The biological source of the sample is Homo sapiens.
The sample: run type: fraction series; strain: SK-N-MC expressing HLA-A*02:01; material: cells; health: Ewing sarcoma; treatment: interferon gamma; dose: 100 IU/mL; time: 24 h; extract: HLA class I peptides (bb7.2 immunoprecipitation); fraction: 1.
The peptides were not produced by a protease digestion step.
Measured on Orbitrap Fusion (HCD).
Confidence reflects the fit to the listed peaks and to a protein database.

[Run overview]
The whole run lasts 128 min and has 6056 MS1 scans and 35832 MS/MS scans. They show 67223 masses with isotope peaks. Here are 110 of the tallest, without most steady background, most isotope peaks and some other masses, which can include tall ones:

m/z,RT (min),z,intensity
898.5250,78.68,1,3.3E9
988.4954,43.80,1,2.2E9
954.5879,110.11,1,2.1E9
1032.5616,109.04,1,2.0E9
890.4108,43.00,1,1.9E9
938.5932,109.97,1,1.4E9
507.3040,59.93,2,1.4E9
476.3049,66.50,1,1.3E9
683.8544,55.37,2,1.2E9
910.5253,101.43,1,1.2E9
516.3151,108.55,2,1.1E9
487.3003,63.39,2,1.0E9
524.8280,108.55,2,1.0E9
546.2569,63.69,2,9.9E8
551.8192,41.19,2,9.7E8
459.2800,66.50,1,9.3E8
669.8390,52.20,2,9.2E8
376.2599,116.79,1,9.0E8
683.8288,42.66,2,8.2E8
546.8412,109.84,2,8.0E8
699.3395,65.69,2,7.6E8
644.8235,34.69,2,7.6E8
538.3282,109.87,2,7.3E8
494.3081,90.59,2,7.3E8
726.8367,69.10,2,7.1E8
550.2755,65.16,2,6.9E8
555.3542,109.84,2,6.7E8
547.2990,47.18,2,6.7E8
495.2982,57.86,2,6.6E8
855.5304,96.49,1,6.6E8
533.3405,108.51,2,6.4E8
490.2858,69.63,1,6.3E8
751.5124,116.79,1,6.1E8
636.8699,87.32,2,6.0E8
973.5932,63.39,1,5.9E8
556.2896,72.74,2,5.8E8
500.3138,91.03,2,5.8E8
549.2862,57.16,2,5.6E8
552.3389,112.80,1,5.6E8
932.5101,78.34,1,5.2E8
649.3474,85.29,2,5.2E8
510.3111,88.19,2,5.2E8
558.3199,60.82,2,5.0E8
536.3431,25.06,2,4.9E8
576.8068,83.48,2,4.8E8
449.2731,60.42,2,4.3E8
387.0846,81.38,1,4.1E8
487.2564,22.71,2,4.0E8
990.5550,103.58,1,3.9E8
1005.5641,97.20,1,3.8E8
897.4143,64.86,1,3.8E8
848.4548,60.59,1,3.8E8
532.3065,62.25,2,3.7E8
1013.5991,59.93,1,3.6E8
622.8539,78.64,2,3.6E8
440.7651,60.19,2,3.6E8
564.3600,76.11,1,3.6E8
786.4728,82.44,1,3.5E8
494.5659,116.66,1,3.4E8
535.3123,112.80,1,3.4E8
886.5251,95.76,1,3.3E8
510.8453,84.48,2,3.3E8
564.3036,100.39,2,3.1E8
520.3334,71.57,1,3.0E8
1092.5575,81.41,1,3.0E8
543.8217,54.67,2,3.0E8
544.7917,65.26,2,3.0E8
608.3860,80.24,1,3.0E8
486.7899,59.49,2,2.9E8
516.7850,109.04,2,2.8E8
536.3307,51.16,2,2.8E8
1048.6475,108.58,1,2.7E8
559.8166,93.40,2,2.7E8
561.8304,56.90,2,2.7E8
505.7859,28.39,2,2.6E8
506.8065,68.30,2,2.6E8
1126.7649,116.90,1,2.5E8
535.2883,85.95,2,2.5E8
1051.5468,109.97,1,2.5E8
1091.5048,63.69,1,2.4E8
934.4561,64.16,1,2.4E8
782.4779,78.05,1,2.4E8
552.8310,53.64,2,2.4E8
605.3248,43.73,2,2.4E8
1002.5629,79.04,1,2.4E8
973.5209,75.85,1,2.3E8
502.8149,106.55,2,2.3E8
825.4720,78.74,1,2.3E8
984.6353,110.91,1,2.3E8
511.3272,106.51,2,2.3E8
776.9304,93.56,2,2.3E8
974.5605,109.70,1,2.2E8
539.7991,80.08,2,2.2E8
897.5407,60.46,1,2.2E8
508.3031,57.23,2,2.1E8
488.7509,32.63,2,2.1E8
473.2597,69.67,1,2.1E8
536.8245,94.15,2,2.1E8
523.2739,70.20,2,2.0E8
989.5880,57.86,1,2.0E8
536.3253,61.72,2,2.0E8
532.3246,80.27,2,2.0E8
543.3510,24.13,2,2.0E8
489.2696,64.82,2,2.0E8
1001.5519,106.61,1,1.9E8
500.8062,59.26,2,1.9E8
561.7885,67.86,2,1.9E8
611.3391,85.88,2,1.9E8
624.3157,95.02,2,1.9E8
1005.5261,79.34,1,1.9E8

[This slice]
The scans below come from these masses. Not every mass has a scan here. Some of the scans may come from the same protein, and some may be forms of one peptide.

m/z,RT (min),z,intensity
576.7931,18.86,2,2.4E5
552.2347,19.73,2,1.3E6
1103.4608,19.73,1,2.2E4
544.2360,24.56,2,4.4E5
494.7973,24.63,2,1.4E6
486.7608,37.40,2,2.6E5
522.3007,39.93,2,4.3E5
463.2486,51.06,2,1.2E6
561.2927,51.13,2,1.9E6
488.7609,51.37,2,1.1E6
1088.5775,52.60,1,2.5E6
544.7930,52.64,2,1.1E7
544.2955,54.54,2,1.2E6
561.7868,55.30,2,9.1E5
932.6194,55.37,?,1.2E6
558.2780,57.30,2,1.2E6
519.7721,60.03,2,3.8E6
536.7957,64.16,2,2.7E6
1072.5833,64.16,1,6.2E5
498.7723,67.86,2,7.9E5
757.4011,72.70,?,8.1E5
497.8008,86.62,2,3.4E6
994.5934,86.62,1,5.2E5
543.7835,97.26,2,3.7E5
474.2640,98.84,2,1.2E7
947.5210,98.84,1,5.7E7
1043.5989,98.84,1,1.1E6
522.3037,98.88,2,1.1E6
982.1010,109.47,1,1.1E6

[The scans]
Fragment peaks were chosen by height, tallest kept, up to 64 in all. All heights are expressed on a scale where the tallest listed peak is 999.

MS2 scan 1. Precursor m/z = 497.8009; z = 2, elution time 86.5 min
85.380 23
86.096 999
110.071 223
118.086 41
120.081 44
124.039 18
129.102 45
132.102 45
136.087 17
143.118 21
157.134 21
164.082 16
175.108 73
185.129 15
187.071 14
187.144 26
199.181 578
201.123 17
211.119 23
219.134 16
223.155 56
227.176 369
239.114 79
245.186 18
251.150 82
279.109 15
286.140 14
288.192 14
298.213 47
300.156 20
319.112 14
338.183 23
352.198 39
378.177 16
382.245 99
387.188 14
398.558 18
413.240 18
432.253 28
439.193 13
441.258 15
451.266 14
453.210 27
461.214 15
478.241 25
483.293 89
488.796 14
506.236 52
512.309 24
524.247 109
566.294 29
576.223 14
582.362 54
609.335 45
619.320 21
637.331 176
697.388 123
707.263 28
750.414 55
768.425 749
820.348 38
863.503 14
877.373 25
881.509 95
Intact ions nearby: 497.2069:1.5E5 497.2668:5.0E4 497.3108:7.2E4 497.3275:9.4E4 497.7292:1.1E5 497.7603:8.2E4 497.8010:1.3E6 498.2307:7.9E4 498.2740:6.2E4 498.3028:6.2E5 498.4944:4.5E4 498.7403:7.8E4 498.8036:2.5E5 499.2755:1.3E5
Ion assignments:
ion	m/z
y1 +L	132.102
y2 +L	245.186
y3 +H	382.245
y4 +T	483.293
y5 +V	582.362
y6 +D	697.388
y7 +A	768.425
y8 +L	881.509
y8²⁺	441.258
b2 +LL	227.176
b3 +A	298.213
b4 +D	413.240
b5 +V	512.309
b7 +TH	750.414
b8 +L	863.503
b8²⁺	432.253
a2	199.181
p-H2O²⁺	488.796
internal-LA-CO	157.134
internal-LA	185.129
internal-AD	187.071
internal-VT	201.123
internal-TH-CO	211.119
internal-HL-CO	223.155
internal-TH	239.114
internal-HL	251.150
internal-ADV	286.140
internal-LAD	300.156
internal-VTH	338.183
internal-THL	352.198
internal-ADVT	387.188
internal-VTHL	451.266
internal-DVTH	453.210
imm. L/I	86.096
imm. H	110.071
Hits:
1. LLADVTHLL	0.99

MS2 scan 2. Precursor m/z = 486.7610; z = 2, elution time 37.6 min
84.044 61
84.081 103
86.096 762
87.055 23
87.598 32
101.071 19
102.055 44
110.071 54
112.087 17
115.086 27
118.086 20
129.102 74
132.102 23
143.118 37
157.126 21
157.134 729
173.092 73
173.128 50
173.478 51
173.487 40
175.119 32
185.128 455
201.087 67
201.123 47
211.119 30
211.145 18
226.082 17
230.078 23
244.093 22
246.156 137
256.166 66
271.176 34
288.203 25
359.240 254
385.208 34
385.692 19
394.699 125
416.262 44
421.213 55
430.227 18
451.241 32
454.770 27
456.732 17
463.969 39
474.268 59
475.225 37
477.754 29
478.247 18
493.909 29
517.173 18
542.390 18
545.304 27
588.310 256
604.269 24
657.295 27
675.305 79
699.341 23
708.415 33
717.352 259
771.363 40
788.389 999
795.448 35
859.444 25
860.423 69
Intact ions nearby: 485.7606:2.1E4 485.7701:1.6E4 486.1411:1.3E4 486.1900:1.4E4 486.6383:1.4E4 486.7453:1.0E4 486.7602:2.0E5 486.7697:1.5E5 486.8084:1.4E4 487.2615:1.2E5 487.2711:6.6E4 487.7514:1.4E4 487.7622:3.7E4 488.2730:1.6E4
Ion assignments:
ion	m/z
y1 +L	132.102
y2 +R	288.203
y3 +A	359.240
y4 +D	474.268
y5 +N	588.310
y6 +E	717.352
y7 +A	788.389
y7²⁺	394.699
y8²⁺ +L	451.241
b2 +AL	185.128
b3 +A	256.166
b4 +E	385.208
b8²⁺	421.213
y2-NH3	271.176
y6-H2O	699.341
y7-NH3	771.363
y7-H2O²⁺	385.692
a2	157.134
p-H2O²⁺	477.754
p-NH3²⁺	478.247
internal-AE-CO	173.092
internal-AE	201.087
internal-EN-H2O	226.082
internal-ND	230.078
internal-EN	244.093
imm. E-H2O	84.044
imm. L/I	86.096
imm. N	87.055
imm. E	102.055
imm. R-NH3	112.087
Hits:
1. ALAENDARL	0.99

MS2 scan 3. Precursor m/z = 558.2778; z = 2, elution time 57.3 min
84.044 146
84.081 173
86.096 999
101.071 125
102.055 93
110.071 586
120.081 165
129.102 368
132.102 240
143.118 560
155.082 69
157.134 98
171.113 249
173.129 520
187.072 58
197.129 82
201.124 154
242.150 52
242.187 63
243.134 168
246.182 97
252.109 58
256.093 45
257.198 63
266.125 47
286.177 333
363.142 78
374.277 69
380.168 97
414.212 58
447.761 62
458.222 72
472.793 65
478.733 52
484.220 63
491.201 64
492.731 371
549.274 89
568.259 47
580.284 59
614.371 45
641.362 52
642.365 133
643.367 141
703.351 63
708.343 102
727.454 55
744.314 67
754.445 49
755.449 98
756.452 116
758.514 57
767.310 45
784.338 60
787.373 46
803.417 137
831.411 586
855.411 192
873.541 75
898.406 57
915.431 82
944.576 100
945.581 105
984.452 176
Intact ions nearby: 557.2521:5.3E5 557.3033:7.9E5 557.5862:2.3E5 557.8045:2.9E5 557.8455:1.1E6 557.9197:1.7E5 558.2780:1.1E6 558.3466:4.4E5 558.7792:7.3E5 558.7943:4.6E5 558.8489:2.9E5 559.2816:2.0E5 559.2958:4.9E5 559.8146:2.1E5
Ion assignments:
ion	m/z
y1 +L	132.102
y6	787.373
y7 +Q	915.431
y7²⁺	458.222
b2 +SL	201.124
b5 +QNH	580.284
b6 +Q	708.343
b7 +F	855.411
b8 +E	984.452
b8²⁺	492.731
y2-H2O	243.134
y7-NH3	898.406
b8-NH3²⁺	484.220
a2	173.129
p-H2O²⁺	549.274
internal-NH	252.109
internal-HQ	266.125
internal-QNH	380.168
imm. E-H2O	84.044
imm. L/I	86.096
imm. Q	101.071
imm. E	102.055
imm. H	110.071
imm. F	120.081
Hits:
1. SLQNHQFEL	0.99
Apparently also in the isolation window: GLADASLLKKV/2 at m/z 557.85, with b2 171.113, b3 242.150, y2 246.182, y3 374.277, y7 758.514, y8 873.541, y9 944.576

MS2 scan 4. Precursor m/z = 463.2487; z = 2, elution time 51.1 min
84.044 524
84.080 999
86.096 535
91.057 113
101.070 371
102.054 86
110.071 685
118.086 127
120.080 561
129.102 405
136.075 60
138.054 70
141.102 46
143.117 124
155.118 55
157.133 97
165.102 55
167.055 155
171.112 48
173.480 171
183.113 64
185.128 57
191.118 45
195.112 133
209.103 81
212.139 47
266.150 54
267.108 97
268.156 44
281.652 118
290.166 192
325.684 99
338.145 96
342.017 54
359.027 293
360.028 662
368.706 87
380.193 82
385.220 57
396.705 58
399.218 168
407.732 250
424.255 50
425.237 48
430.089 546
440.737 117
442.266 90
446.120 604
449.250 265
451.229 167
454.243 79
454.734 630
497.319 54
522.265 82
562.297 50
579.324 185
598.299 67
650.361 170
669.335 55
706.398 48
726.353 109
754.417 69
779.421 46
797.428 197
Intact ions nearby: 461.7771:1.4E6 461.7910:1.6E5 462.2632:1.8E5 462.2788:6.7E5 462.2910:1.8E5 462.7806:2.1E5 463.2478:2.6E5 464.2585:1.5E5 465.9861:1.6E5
Ion assignments: none made
Hits: no reliable match

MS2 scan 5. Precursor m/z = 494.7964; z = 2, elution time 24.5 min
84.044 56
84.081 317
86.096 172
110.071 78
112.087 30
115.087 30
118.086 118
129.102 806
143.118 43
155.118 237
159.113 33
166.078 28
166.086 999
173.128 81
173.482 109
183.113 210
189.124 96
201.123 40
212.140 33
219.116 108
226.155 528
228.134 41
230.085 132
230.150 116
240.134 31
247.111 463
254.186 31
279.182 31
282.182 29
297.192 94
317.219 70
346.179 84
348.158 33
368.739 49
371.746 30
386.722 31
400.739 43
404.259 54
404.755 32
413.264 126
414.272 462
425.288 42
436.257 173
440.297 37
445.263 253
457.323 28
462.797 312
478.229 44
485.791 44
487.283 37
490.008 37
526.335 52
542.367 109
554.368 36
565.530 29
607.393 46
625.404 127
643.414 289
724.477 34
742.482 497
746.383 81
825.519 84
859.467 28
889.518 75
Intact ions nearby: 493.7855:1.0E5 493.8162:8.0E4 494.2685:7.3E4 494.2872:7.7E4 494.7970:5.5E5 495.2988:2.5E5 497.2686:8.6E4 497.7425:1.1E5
Ion assignments:
ion	m/z
y1 +V	118.086
y2 +A	189.124
y3 +K	317.219
y4 +P	414.272
y5 +K	542.367
y6 +T	643.414
y7 +V	742.482
y7²⁺	371.746
y8 +M(ox)	889.518
y8²⁺	445.263
b2 +VM(ox)	247.111
b3 +V	346.179
b7²⁺	400.739
b8²⁺ +A	436.257
y6-H2O	625.404
y7-H2O	724.477
y8-CH4SO	825.519
y8-CH4SO²⁺	413.264
b2-CH4SO	183.113
b3-CH4SO	282.182
a2	219.116
p-CH4SO²⁺	462.797
p-H2O²⁺	485.791
internal-PKA	297.192
internal-M(ox)VT	348.158
internal-KPKA	425.288
imm. K-NH3	84.081
Hits:
1. VM(ox)VTKPKAV	0.99

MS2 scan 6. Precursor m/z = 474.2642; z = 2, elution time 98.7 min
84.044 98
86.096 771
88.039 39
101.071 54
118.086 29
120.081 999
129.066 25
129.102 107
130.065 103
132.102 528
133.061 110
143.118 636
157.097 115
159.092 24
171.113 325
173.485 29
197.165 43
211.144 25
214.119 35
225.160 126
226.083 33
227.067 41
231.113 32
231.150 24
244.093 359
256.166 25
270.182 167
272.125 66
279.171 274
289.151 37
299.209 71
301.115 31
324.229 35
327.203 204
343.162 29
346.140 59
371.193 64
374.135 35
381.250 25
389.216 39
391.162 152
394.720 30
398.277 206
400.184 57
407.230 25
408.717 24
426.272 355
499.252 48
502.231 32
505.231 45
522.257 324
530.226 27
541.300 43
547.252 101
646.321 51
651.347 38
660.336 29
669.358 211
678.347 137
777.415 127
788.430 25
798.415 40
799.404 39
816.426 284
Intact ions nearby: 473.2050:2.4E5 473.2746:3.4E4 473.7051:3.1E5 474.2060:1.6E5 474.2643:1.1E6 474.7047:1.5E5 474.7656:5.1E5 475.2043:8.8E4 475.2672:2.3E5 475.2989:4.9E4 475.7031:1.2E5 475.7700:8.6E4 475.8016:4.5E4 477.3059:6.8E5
Ion assignments:
ion	m/z
y1 +L	132.102
y2 +F	279.171
y3 +Q	407.230
y4 +D	522.257
y6 +GV	678.347
y7 +V	777.415
b2 +GL	171.113
b3 +V	270.182
b4 +G	327.203
b5 +V	426.272
b6 +D	541.300
b7 +Q	669.358
b8 +F	816.426
y3-H2O	389.216
y4-NH3	505.231
y6-H2O	660.336
b7-H2O	651.347
b8-H2O	798.415
b8-NH3	799.404
a2	143.118
a4	299.209
a5	398.277
a8	788.430
internal-VG-CO	129.102
internal-VG	157.097
internal-DQ	244.093
internal-VGV	256.166
internal-GVD	272.125
internal-VDQ	343.162
internal-VGVD	371.193
internal-DQF	391.162
internal-GVDQ	400.184
imm. Q-NH3	84.044
imm. L/I	86.096
imm. D	88.039
imm. Q	101.071
imm. F	120.081
Hits:
1. GLVGVDQFL	0.99

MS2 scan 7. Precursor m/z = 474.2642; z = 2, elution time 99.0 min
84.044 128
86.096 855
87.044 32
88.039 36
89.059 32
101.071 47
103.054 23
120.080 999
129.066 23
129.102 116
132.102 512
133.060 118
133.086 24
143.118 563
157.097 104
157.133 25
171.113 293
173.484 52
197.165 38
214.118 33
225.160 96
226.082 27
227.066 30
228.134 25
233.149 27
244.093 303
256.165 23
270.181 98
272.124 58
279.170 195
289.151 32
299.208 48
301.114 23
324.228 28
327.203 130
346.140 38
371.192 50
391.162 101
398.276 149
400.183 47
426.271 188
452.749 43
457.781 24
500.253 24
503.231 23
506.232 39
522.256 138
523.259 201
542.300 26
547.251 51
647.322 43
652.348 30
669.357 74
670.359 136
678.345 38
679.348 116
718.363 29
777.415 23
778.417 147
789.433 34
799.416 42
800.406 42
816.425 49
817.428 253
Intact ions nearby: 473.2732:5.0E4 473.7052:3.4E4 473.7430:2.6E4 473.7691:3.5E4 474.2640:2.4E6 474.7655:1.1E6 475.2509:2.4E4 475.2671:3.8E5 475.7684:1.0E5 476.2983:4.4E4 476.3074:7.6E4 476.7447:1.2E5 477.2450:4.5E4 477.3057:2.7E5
The same precursor as scan 6 and at about the same time. Shared peaks include scan 6's b5, b7, b8, y1, y2, y4, y6 and y7.
Ion assignments:
ion	m/z
y1 +L	132.102
y2 +F	279.170
y4 +DQ	522.256
y6 +GV	678.345
y7 +V	777.415
b2 +GL	171.113
b3 +V	270.181
b4 +G	327.203
b5 +V	426.271
b7 +DQ	669.357
b8 +F	816.425
a2	143.118
a4	299.208
a5	398.276
internal-VG-CO	129.102
internal-VG	157.097
internal-DQ	244.093
internal-VGV	256.165
internal-GVD	272.124
internal-VGVD	371.192
internal-DQF	391.162
internal-GVDQ	400.183
imm. Q-NH3	84.044
imm. L/I	86.096
imm. D	88.039
imm. Q	101.071
imm. F	120.080
Hits:
1. GLVGVDQFL	0.99

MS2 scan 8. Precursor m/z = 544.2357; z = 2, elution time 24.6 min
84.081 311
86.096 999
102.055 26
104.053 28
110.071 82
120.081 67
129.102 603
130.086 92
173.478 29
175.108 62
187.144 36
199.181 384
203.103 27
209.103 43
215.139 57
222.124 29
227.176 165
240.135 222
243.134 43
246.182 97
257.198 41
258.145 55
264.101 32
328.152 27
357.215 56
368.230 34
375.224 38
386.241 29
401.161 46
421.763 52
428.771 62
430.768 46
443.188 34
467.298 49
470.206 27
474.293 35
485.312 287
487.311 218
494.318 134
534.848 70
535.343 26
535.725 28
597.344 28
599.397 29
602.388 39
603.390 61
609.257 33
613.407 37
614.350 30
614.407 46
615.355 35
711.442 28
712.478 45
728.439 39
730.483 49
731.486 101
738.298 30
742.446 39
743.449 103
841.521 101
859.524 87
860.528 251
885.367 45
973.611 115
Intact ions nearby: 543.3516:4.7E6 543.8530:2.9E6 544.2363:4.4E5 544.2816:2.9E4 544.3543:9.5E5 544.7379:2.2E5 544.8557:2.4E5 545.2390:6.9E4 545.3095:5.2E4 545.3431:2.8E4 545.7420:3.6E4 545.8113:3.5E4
Ion assignments:
ion	m/z
y2 +NM	264.101
y3 +H	401.161
y5 +HA	609.257
y6 +E	738.298
y7 +F	885.367
y7²⁺	443.188
b2 +TT	203.103
a2	175.108
p-NH3²⁺	535.725
imm. E	102.055
imm. M	104.053
imm. H	110.071
imm. F	120.081
Hits:
1. TTFEHAHNM	0.90
Apparently also in the isolation window: ILEKKVEKV/2 at m/z 543.35, with b2 227.176, y2 246.182, y3 375.224, y4 474.293, y5 602.388, y6 730.483, y7 859.524

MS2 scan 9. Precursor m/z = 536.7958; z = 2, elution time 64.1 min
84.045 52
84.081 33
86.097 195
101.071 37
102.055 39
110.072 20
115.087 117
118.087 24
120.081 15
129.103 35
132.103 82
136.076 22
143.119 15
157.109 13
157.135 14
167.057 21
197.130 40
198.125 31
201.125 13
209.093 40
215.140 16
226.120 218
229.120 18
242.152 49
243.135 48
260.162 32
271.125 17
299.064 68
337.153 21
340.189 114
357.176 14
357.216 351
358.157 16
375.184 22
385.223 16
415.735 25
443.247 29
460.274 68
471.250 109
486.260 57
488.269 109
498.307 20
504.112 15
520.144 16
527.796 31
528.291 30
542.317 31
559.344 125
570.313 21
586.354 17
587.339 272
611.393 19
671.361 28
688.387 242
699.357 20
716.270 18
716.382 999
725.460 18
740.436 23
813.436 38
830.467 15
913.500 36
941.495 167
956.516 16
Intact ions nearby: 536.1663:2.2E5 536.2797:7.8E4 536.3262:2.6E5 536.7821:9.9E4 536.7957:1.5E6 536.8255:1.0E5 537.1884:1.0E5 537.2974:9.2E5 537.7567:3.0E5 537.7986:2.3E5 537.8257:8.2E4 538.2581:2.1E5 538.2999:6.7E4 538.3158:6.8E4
Ion assignments:
ion	m/z
y1 +I	132.103
y2 +Q	260.162
y3 +P	357.216
y4 +E	486.260
b3 +RMS	375.184
b4 +L	488.269
b5 +V	587.339
b6 +E	716.382
b7 +P	813.436
b8 +Q	941.495
b8²⁺	471.250
y2-H2O	242.152
y2-NH3	243.135
y3-NH3	340.189
b2-NH3	271.125
b3-H2O	357.176
b3-NH3	358.157
b5-NH3	570.313
b6-NH3	699.357
a4	460.274
a5	559.344
a6	688.387
a8	913.500
p-H2O²⁺	527.796
p-NH3²⁺	528.291
internal-PQ-CO	198.125
internal-SL	201.125
internal-PQ	226.120
internal-VE	229.120
imm. E-H2O	84.045
imm. L/I	86.097
imm. Q	101.071
imm. E	102.055
Hits:
1. RMSLVEPQI	0.99

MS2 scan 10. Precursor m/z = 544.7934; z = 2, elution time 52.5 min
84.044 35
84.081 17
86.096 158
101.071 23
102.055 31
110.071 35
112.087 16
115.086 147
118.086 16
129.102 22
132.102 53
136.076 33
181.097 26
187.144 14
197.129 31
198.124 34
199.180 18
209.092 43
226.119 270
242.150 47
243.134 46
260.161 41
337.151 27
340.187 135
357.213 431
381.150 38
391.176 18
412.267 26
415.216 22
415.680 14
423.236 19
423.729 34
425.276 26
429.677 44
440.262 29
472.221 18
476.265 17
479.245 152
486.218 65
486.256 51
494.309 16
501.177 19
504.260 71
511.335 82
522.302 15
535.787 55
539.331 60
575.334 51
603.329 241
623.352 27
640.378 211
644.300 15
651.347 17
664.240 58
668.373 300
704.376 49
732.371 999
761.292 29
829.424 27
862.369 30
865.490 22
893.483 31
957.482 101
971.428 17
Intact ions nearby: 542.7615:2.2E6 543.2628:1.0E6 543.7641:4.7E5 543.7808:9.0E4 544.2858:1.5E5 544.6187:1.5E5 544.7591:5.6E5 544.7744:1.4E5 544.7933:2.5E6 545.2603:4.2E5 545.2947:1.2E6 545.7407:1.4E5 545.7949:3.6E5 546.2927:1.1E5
Compared with scan 9, this peptide measures about 16.00 Da heavier. Shared peaks include that scan's y1, y2, y3 and y4. Shifted by that mass: that scan's b3 to 391.176, b4 to 504.260, b5 to 603.329, b6 to 732.371, b7 to 829.424.
Ion assignments:
ion	m/z
y1 +I	132.102
y2 +Q	260.161
y3 +P	357.213
y4 +E	486.256
b3 +RM(ox)S	391.176
b4 +L	504.260
b5 +V	603.329
b6 +E	732.371
b7 +P	829.424
b7²⁺	415.216
b8 +Q	957.482
b8²⁺	479.245
y2-H2O	242.150
y2-NH3	243.134
y3-NH3	340.187
b4-CH4SO	440.262
b5-CH4SO	539.331
b6-CH4SO	668.373
b8-CH4SO	893.483
a4	476.265
a5	575.334
a6	704.376
p-H2O²⁺	535.787
internal-PQ-CO	198.124
internal-PQ	226.119
imm. E-H2O	84.044
imm. L/I	86.096
imm. Q	101.071
imm. E	102.055
imm. R-NH3	112.087
Hits:
1. RM(ox)SLVEPQI	0.99

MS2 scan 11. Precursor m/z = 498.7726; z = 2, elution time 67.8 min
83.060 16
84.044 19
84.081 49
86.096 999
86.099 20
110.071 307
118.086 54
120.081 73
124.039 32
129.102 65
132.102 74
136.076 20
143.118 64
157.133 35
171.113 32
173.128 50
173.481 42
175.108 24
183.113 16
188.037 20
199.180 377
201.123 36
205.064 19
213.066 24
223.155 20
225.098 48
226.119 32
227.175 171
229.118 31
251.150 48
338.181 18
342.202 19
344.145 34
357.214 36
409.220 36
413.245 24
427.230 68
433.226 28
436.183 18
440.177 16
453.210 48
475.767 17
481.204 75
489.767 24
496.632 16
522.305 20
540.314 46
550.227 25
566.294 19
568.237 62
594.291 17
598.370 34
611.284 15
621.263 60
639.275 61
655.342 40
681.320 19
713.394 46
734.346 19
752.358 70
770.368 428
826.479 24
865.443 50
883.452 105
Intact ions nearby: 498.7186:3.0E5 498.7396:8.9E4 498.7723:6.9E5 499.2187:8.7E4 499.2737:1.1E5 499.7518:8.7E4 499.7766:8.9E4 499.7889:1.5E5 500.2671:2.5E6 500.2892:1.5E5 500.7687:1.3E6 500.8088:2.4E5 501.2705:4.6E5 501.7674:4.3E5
Ion assignments:
ion	m/z
y1 +I	132.102
y4 +HSA	427.230
y5 +L	540.314
y6 +D	655.342
y7 +D	770.368
y8 +L	883.452
b2 +LL	227.175
b3 +D	342.202
b8	865.443
b8²⁺	433.226
y4-H2O	409.220
y5-H2O	522.305
y7-H2O	752.358
a2	199.180
p-H2O²⁺	489.767
internal-LD-CO	201.123
internal-LH-CO	223.155
internal-HS	225.098
internal-LD	229.118
internal-LH	251.150
internal-LHS	338.181
internal-LDD	344.145
internal-DLHS	453.210
internal-DDLH	481.204
imm. L/I	86.096
imm. H	110.071
Hits:
1. LLDDLHSAI	0.99

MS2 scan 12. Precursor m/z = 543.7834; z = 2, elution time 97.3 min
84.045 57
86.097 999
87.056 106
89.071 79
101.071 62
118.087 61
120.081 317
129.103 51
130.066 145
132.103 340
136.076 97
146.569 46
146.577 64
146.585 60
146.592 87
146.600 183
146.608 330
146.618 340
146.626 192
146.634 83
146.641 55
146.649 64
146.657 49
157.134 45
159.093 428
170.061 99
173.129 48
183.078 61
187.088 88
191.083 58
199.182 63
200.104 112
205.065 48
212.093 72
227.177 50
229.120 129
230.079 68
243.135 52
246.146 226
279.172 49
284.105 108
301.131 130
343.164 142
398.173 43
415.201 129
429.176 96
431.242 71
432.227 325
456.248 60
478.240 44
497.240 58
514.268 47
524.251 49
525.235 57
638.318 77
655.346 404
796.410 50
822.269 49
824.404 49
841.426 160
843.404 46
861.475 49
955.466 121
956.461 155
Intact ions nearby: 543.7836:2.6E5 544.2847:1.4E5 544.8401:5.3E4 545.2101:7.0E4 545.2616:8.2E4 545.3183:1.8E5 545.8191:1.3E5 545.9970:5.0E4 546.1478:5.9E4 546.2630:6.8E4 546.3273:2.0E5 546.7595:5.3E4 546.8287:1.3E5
Ion assignments:
ion	m/z
y1 +I	132.103
y2 +N	246.146
y3 +W	432.227
b2 +AQ	200.104
b4 +ND	429.176
b6 +LI	655.346
b7 +W	841.426
b8 +N	955.466
y2-NH3	229.120
y3-NH3	415.201
b2-NH3	183.078
b5-H2O	524.251
b5-NH3	525.235
b6-NH3	638.318
b7-NH3	824.404
internal-LI-CO	199.182
internal-LI	227.177
internal-ND	230.079
internal-WN	301.131
internal-NDL	343.164
internal-NDLI	456.248
imm. Q-NH3	84.045
imm. L/I	86.097
imm. N	87.056
imm. Q	101.071
imm. W	159.093
Hits:
1. AQNDLIWNI	0.99

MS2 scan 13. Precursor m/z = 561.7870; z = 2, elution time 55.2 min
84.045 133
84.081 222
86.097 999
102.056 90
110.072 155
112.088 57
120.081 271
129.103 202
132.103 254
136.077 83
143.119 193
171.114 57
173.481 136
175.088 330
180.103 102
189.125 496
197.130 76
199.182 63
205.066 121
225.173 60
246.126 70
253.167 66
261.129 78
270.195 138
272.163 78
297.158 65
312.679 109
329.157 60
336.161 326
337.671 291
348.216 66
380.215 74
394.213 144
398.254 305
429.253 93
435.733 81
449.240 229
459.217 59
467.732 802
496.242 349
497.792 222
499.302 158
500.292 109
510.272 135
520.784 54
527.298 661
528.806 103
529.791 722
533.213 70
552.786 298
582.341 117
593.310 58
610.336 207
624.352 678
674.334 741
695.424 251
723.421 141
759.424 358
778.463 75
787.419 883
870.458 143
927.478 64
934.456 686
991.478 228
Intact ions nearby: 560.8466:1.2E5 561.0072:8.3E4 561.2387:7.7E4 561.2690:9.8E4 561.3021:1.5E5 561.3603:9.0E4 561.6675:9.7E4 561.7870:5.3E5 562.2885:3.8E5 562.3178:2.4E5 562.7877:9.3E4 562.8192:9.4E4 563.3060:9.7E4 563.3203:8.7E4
Ion assignments:
ion	m/z
y1 +I	132.103
b2 +RL	270.195
b4 +EQ	527.298
b5 +M(ox)	674.334
b5²⁺	337.671
b8 +VMS	991.478
b8²⁺	496.242
b2-NH3	253.167
b4-NH3	510.272
b5-CH4SO	610.336
b5-NH3²⁺	329.157
b8-CH4SO	927.478
a4	499.302
p-CH4SO²⁺	529.791
p-H2O²⁺	552.786
imm. E-H2O	84.045
imm. L/I	86.097
imm. E	102.056
imm. R-NH3	112.088
Hits:
1. RLEQM(ox)VMSI	0.55
2. MRKLEEM(ox)GL	0.15
More than one sequence is compatible with the scan.

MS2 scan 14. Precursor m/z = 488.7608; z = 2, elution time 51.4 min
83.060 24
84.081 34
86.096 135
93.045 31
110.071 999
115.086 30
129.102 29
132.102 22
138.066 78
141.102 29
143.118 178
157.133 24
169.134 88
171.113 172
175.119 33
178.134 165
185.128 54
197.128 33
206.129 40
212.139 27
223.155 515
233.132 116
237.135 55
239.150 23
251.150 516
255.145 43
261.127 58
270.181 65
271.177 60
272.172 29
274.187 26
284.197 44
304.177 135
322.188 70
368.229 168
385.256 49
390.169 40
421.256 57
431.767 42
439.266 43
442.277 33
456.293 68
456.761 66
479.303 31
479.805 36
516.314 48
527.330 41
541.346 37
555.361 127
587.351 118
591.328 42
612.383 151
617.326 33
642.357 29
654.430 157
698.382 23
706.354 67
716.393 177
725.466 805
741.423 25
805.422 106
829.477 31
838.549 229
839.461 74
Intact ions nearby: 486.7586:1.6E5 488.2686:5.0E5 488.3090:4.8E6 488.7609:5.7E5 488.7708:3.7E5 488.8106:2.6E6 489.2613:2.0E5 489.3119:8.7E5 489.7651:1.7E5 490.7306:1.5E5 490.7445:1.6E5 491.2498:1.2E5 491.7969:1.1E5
Ion assignments:
ion	m/z
y2 +RV	274.187
y4 +LE	516.314
y5 +A	587.351
y6 +E	716.393
y7 +L	829.477
b2 +M(ox)L	261.127
b3 +E	390.169
y6-H2O	698.382
b2-CH4SO	197.128
a2	233.132
p-CH4SO²⁺	456.761
imm. L/I	86.096
Hits:
1. M(ox)LEALERV	0.90
Apparently also in the isolation window: HLAVVAPRL/2 at m/z 488.31, with y1 132.102, b2 251.150, b3 322.188, y3 385.256, b4 421.256, y4 456.293, y5 555.361, y6 654.430, y7 725.466, y8 838.549

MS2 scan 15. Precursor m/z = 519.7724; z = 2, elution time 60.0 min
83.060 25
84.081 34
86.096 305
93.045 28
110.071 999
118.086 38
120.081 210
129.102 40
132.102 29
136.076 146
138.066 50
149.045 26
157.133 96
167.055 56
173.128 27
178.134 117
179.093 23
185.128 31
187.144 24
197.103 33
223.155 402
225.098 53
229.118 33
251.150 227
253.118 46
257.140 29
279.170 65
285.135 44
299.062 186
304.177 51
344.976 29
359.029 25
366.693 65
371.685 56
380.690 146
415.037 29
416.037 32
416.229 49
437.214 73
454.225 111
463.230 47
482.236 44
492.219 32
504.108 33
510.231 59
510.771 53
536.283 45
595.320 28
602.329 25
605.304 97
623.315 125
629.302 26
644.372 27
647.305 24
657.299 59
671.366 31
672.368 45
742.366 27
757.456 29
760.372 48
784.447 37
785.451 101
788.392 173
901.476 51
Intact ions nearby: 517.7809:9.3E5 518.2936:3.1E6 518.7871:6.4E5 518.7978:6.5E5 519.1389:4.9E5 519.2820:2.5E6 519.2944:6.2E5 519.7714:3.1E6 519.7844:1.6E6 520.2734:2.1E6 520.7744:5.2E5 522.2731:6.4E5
Ion assignments:
ion	m/z
y1 +I	132.102
y2 +F	279.170
y3 +H	416.229
y5 +VS	602.329
y7 +AD	788.392
y8 +I	901.476
b2 +HI	251.150
b4 +AD	437.214
b5 +V	536.283
b6 +S	623.315
b7 +H	760.372
b7²⁺	380.690
b8²⁺ +F	454.225
b3-H2O	304.177
b6-H2O	605.304
b7-H2O	742.366
b7-H2O²⁺	371.685
a2	223.155
a6	595.320
p-H2O²⁺	510.771
internal-IA-CO	157.133
internal-IA	185.128
internal-SH-CO	197.103
internal-SH	225.098
internal-HF-CO	257.140
internal-HF	285.135
imm. L/I	86.096
imm. H	110.071
imm. F	120.081
Hits:
1. HIADVSHFI	0.99

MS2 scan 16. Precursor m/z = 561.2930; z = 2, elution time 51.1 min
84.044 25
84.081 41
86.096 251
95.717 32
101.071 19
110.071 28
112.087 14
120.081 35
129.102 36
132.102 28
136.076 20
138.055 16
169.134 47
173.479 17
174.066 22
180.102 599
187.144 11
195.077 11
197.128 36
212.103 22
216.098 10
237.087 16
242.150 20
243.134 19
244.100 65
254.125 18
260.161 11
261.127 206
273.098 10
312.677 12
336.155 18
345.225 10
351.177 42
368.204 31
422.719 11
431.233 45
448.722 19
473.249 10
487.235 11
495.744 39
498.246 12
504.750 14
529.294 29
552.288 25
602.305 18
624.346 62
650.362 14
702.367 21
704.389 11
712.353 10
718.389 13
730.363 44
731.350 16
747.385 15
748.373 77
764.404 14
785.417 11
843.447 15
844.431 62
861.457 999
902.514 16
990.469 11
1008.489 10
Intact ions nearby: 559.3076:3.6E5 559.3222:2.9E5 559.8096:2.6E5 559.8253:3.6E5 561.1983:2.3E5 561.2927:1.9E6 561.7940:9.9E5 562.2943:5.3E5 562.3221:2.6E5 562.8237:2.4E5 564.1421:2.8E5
Ion assignments:
ion	m/z
y1 +L	132.102
y2 +Q	260.161
y5 +RFS	650.362
y6 +N	764.404
y7 +P	861.457
y7²⁺	431.233
y8 +M(ox)	1008.489
y8²⁺	504.750
b2 +LM(ox)	261.127
b8²⁺	495.744
y2-H2O	242.150
y2-NH3	243.134
y6-NH3	747.385
y7-H2O	843.447
y7-NH3	844.431
y7-NH3²⁺	422.719
b2-CH4SO	197.128
b8-NH3²⁺	487.235
p-CH4SO²⁺	529.294
p-H2O²⁺	552.288
internal-PN	212.103
internal-SQ	216.098
internal-PNR	368.204
internal-PNRFS	602.305
internal-PNRFSQ	730.363
imm. Q-NH3	84.044
imm. L/I	86.096
imm. Q	101.071
imm. R-NH3	112.087
imm. F	120.081
Hits:
1. LM(ox)PNRFSQL	0.99

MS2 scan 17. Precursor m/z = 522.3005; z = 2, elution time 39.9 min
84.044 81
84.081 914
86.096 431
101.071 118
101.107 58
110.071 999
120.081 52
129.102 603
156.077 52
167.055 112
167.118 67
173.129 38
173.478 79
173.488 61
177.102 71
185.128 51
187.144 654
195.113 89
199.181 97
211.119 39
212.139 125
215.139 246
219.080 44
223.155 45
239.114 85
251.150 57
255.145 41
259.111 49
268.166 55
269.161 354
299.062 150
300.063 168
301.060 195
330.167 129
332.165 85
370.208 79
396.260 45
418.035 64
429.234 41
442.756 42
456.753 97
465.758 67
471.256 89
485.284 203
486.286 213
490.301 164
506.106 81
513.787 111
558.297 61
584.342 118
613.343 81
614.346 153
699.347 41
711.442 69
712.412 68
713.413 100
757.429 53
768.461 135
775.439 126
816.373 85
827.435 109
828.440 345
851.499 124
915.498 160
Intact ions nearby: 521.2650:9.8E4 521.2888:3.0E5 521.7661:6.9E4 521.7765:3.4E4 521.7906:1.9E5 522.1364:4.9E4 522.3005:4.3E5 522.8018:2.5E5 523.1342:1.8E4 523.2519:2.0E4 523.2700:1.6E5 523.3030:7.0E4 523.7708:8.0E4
Ion assignments:
ion	m/z
y2 +HL	269.161
y3 +T	370.208
y4 +T	471.256
y5 +I	584.342
y7 +AI	768.461
y8 +M(ox)	915.498
b7	775.439
b8²⁺ +H	456.753
y2-H2O	251.150
y8-CH4SO	851.499
b2-CH4SO	212.139
b2-NH3	259.111
b4-CH4SO	396.260
b7-CH4SO	711.442
b7-H2O	757.429
a1	101.107
p-CH4SO²⁺	490.301
p-NH3²⁺	513.787
internal-M(ox)AI	332.165
imm. K-NH3	84.081
imm. L/I	86.096
imm. H	110.071
Hits:
1. KM(ox)AIITTHL	0.99
Apparently also in the isolation window: TLDVQPNRV/2 at m/z 521.29, with b2 215.139, b3 330.167, b4 429.234, y4 485.284, y5 613.343, y6 712.412, y7 827.435

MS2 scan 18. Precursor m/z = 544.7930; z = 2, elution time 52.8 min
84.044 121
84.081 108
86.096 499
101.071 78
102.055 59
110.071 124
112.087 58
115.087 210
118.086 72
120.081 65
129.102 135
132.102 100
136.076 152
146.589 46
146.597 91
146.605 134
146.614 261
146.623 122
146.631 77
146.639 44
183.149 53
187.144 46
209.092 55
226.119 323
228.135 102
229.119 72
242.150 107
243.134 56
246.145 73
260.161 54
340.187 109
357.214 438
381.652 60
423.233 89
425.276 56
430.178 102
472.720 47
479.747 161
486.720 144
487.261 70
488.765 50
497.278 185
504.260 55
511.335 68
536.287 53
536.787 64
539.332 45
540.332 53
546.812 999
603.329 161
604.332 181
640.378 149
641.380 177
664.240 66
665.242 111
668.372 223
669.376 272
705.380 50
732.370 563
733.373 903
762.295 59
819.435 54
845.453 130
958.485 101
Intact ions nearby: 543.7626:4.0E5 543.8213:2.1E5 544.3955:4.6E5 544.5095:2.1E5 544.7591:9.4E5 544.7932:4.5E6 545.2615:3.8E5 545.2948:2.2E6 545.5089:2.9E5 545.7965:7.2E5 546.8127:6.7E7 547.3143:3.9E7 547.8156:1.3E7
Same precursor as scan 10 and at about the same time. Shared peaks include that scan's b4, b5, b6, y1, y2 and y3.
Ion assignments:
ion	m/z
y1 +I	132.102
y2 +Q	260.161
y3 +P	357.214
b4	504.260
b5 +V	603.329
b6 +E	732.370
y2-H2O	242.150
y2-NH3	243.134
y3-NH3	340.187
b5-CH4SO	539.332
b6-CH4SO	668.372
imm. E-H2O	84.044
imm. L/I	86.096
imm. Q	101.071
imm. E	102.055
imm. R-NH3	112.087
Hits:
1. RM(ox)SLVEPQI	0.99

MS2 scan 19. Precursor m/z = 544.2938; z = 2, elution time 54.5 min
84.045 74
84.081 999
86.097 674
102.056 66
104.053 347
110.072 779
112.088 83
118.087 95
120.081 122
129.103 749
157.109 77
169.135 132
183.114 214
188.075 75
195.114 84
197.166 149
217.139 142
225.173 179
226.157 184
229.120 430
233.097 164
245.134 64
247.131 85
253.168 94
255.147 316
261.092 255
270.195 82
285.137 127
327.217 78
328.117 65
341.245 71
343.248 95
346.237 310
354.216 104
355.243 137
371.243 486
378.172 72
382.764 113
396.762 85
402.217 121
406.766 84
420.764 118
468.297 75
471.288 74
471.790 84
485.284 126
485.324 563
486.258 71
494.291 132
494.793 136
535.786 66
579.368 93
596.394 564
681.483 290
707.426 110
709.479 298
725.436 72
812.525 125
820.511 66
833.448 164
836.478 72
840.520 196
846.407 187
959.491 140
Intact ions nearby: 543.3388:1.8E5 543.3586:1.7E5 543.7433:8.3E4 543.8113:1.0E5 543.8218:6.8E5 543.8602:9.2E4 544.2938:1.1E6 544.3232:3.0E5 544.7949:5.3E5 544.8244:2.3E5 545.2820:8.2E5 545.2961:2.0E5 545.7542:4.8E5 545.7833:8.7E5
Ion assignments:
ion	m/z
y1 +V	118.087
y2 +H	255.147
y3 +F	402.217
y7	846.407
y8 +I	959.491
b4	486.258
b7 +TVF	833.448
p-NH3²⁺	535.786
imm. E-H2O	84.045
imm. K-NH3	84.081
imm. L/I	86.097
imm. E	102.056
imm. H	110.072
imm. F	120.081
Hits:
1. KIEDTVFHV	0.99
Apparently also in the isolation window: RLTPKLMEV/2 at m/z 543.82, with y2 247.131, b2 270.195, b3 371.243, y3 378.172, b4 468.297, b5 596.394, b6 709.479, b7 840.520

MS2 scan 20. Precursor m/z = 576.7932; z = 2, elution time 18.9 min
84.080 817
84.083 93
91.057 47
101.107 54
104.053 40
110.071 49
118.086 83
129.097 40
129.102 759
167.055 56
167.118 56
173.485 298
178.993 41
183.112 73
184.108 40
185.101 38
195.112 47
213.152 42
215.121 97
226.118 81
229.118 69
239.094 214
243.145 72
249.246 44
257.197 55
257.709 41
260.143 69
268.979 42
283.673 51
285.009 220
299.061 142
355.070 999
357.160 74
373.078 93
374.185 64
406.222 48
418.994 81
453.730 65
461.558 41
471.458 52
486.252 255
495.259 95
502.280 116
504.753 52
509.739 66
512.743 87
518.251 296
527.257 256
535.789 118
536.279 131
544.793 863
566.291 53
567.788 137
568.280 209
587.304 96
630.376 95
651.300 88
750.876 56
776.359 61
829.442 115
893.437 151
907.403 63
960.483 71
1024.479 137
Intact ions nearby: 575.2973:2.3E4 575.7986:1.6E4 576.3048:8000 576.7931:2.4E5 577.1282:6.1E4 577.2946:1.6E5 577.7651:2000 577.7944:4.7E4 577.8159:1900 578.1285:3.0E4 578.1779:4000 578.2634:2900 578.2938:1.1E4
Ion assignments:
ion	m/z
y1 +V	118.086
y5	651.300
y7 +NK	893.437
y8 +M	1024.479
y8²⁺	512.743
b2 +KM	260.143
b3 +N	374.185
b4 +K	502.280
b5 +K	630.376
b7²⁺ +M(ox)E	453.730
b8²⁺ +E	518.251
y2-H2O	229.118
y5-CH4SO	587.304
y7-CH4SO	829.442
y8-CH4SO	960.483
b3-NH3	357.160
b8-NH3²⁺	509.739
a1	101.107
p-CH4SO²⁺	544.793
p-H2O²⁺	567.788
p-NH3²⁺	568.280
imm. K-NH3	84.080
imm. M	104.053
Hits:
1. KMNKKM(ox)EEV	0.99

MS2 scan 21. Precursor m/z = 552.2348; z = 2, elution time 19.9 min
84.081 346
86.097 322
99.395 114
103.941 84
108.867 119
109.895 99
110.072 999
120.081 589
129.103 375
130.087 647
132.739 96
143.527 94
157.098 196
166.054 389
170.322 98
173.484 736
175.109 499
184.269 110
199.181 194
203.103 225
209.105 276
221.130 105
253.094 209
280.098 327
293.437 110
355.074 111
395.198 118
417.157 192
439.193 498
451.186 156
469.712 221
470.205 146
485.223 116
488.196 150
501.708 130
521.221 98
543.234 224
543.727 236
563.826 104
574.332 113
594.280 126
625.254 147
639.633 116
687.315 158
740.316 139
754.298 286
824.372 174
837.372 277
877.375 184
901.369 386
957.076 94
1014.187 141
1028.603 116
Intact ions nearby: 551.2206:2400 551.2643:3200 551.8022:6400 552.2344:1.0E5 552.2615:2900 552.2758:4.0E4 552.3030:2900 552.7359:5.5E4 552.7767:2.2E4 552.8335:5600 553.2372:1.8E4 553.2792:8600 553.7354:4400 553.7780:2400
Relative to scan 8, this peptide measures about 16.00 Da heavier. Recurring here: that scan's b2. Moved by the same mass: scan 8's y2 to 280.098, y3 to 417.157, y5 to 625.254, y6 to 754.298, y7 to 901.369.
Ion assignments:
ion	m/z
y1 +M(ox)	166.054
y2 +N	280.098
y3 +H	417.157
y4 +A	488.196
y5 +H	625.254
y6 +E	754.298
y7 +F	901.369
y7²⁺	451.186
y8²⁺ +T	501.708
b2 +TT	203.103
b6	687.315
b7 +H	824.372
b8²⁺ +N	469.712
y7-CH4SO	837.372
a2	175.109
p-H2O²⁺	543.234
p-NH3²⁺	543.727
internal-HA	209.105
imm. H	110.072
imm. F	120.081
Hits:
1. TTFEHAHNM(ox)	0.99

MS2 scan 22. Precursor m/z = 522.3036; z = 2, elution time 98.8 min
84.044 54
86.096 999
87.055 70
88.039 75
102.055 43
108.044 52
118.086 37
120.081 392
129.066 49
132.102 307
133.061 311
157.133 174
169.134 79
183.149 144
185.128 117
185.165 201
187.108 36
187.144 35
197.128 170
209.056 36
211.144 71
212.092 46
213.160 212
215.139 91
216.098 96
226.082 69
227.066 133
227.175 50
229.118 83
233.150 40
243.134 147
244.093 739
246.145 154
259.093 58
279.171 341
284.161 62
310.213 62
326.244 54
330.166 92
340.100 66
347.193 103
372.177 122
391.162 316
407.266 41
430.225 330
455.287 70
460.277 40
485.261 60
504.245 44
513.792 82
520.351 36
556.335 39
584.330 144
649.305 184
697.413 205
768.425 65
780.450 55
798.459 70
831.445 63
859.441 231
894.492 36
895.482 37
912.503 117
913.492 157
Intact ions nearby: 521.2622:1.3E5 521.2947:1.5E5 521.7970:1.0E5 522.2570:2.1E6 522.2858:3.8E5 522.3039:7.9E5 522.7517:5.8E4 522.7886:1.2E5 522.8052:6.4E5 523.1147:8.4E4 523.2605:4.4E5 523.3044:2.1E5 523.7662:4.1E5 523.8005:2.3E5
Ion assignments:
ion	m/z
y1 +L	132.102
y2 +N	246.145
y3 +T	347.193
y4 +I	460.277
y7 +LEE	831.445
b2 +VL	213.160
b3 +L	326.244
b4 +E	455.287
b5 +E	584.330
b6 +I	697.413
b7 +T	798.459
b8 +N	912.503
y2-NH3	229.118
y3-NH3	330.166
b7-H2O	780.450
b8-H2O	894.492
b8-NH3	895.482
a2	185.165
a5	556.335
p-NH3²⁺	513.792
internal-LEE	372.177
internal-LLEE	485.261
imm. E-H2O	84.044
imm. L/I	86.096
imm. N	87.055
imm. E	102.055
Hits:
1. VLLEEITNL	0.99

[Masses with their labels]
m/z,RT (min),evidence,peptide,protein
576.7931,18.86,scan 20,KMNKKM(ox)EEV,PARP1
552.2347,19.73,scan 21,TTFEHAHNM(ox),EEF2
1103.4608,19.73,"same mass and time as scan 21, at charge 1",TTFEHAHNM(ox),EEF2
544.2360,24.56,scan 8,TTFEHAHNM,EEF2
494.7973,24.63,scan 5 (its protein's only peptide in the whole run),VM(ox)VTKPKAV,RAD23B (rests on one peptide)
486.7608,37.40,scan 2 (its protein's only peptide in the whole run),ALAENDARL,RIPOR3 (rests on one peptide)
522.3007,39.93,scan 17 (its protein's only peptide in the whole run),KM(ox)AIITTHL,BORCS7 (rests on one peptide)
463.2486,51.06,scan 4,unlabelled,-
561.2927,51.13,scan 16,LM(ox)PNRFSQL,FBXL6
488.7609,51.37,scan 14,M(ox)LEALERV,SNRPGP15 (or a close relative)
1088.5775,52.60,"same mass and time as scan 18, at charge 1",RM(ox)SLVEPQI,DIS3
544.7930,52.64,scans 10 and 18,RM(ox)SLVEPQI,DIS3
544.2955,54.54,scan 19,KIEDTVFHV,DIS3
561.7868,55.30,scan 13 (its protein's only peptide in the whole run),RLEQM(ox)VMSI (uncertain),"LAMA2, if the peptide is right (rests on one peptide)"
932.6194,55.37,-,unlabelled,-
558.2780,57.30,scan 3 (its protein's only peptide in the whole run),SLQNHQFEL,GOLGA1 (rests on one peptide)
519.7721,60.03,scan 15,HIADVSHFI,DIS3
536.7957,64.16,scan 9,RMSLVEPQI,DIS3
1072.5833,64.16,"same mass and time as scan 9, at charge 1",RMSLVEPQI,DIS3
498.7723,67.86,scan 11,LLDDLHSAI,ZYG11B
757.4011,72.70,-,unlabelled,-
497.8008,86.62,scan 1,LLADVTHLL,ZYG11B
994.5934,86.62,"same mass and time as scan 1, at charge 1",LLADVTHLL,ZYG11B
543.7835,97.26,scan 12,AQNDLIWNI,PARP1
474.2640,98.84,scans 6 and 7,GLVGVDQFL,EEF2
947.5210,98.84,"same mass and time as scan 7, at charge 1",GLVGVDQFL,EEF2
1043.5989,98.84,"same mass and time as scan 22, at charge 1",VLLEEITNL,WDR36
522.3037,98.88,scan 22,VLLEEITNL,WDR36
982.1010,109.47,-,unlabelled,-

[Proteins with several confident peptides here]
- Scans 1 and 11: 2 peptides of Protein zyg-11 homolog B (ZYG11B, Q9C0D3). These scans cover residues 403-411 and 627-635 of its 744 residues.
- Scans 6, 7, 8 and 21: 2 peptides of Elongation factor 2 (EEF2, P13639). These scans cover residues 471-479 and 486-494 of its 858 residues.
- Scans 9, 10, 15, 18 and 19: 3 peptides of Exosome complex exonuclease RRP44 (DIS3, Q9Y2L1). These scans cover residues 505-513, 895-903 and 924-932 of its 958 residues.
- Scans 12 and 20: 2 peptides of Poly [ADP-ribose] polymerase 1 (PARP1, P09874). These scans cover residues 240-248 and 438-446 of its 1014 residues.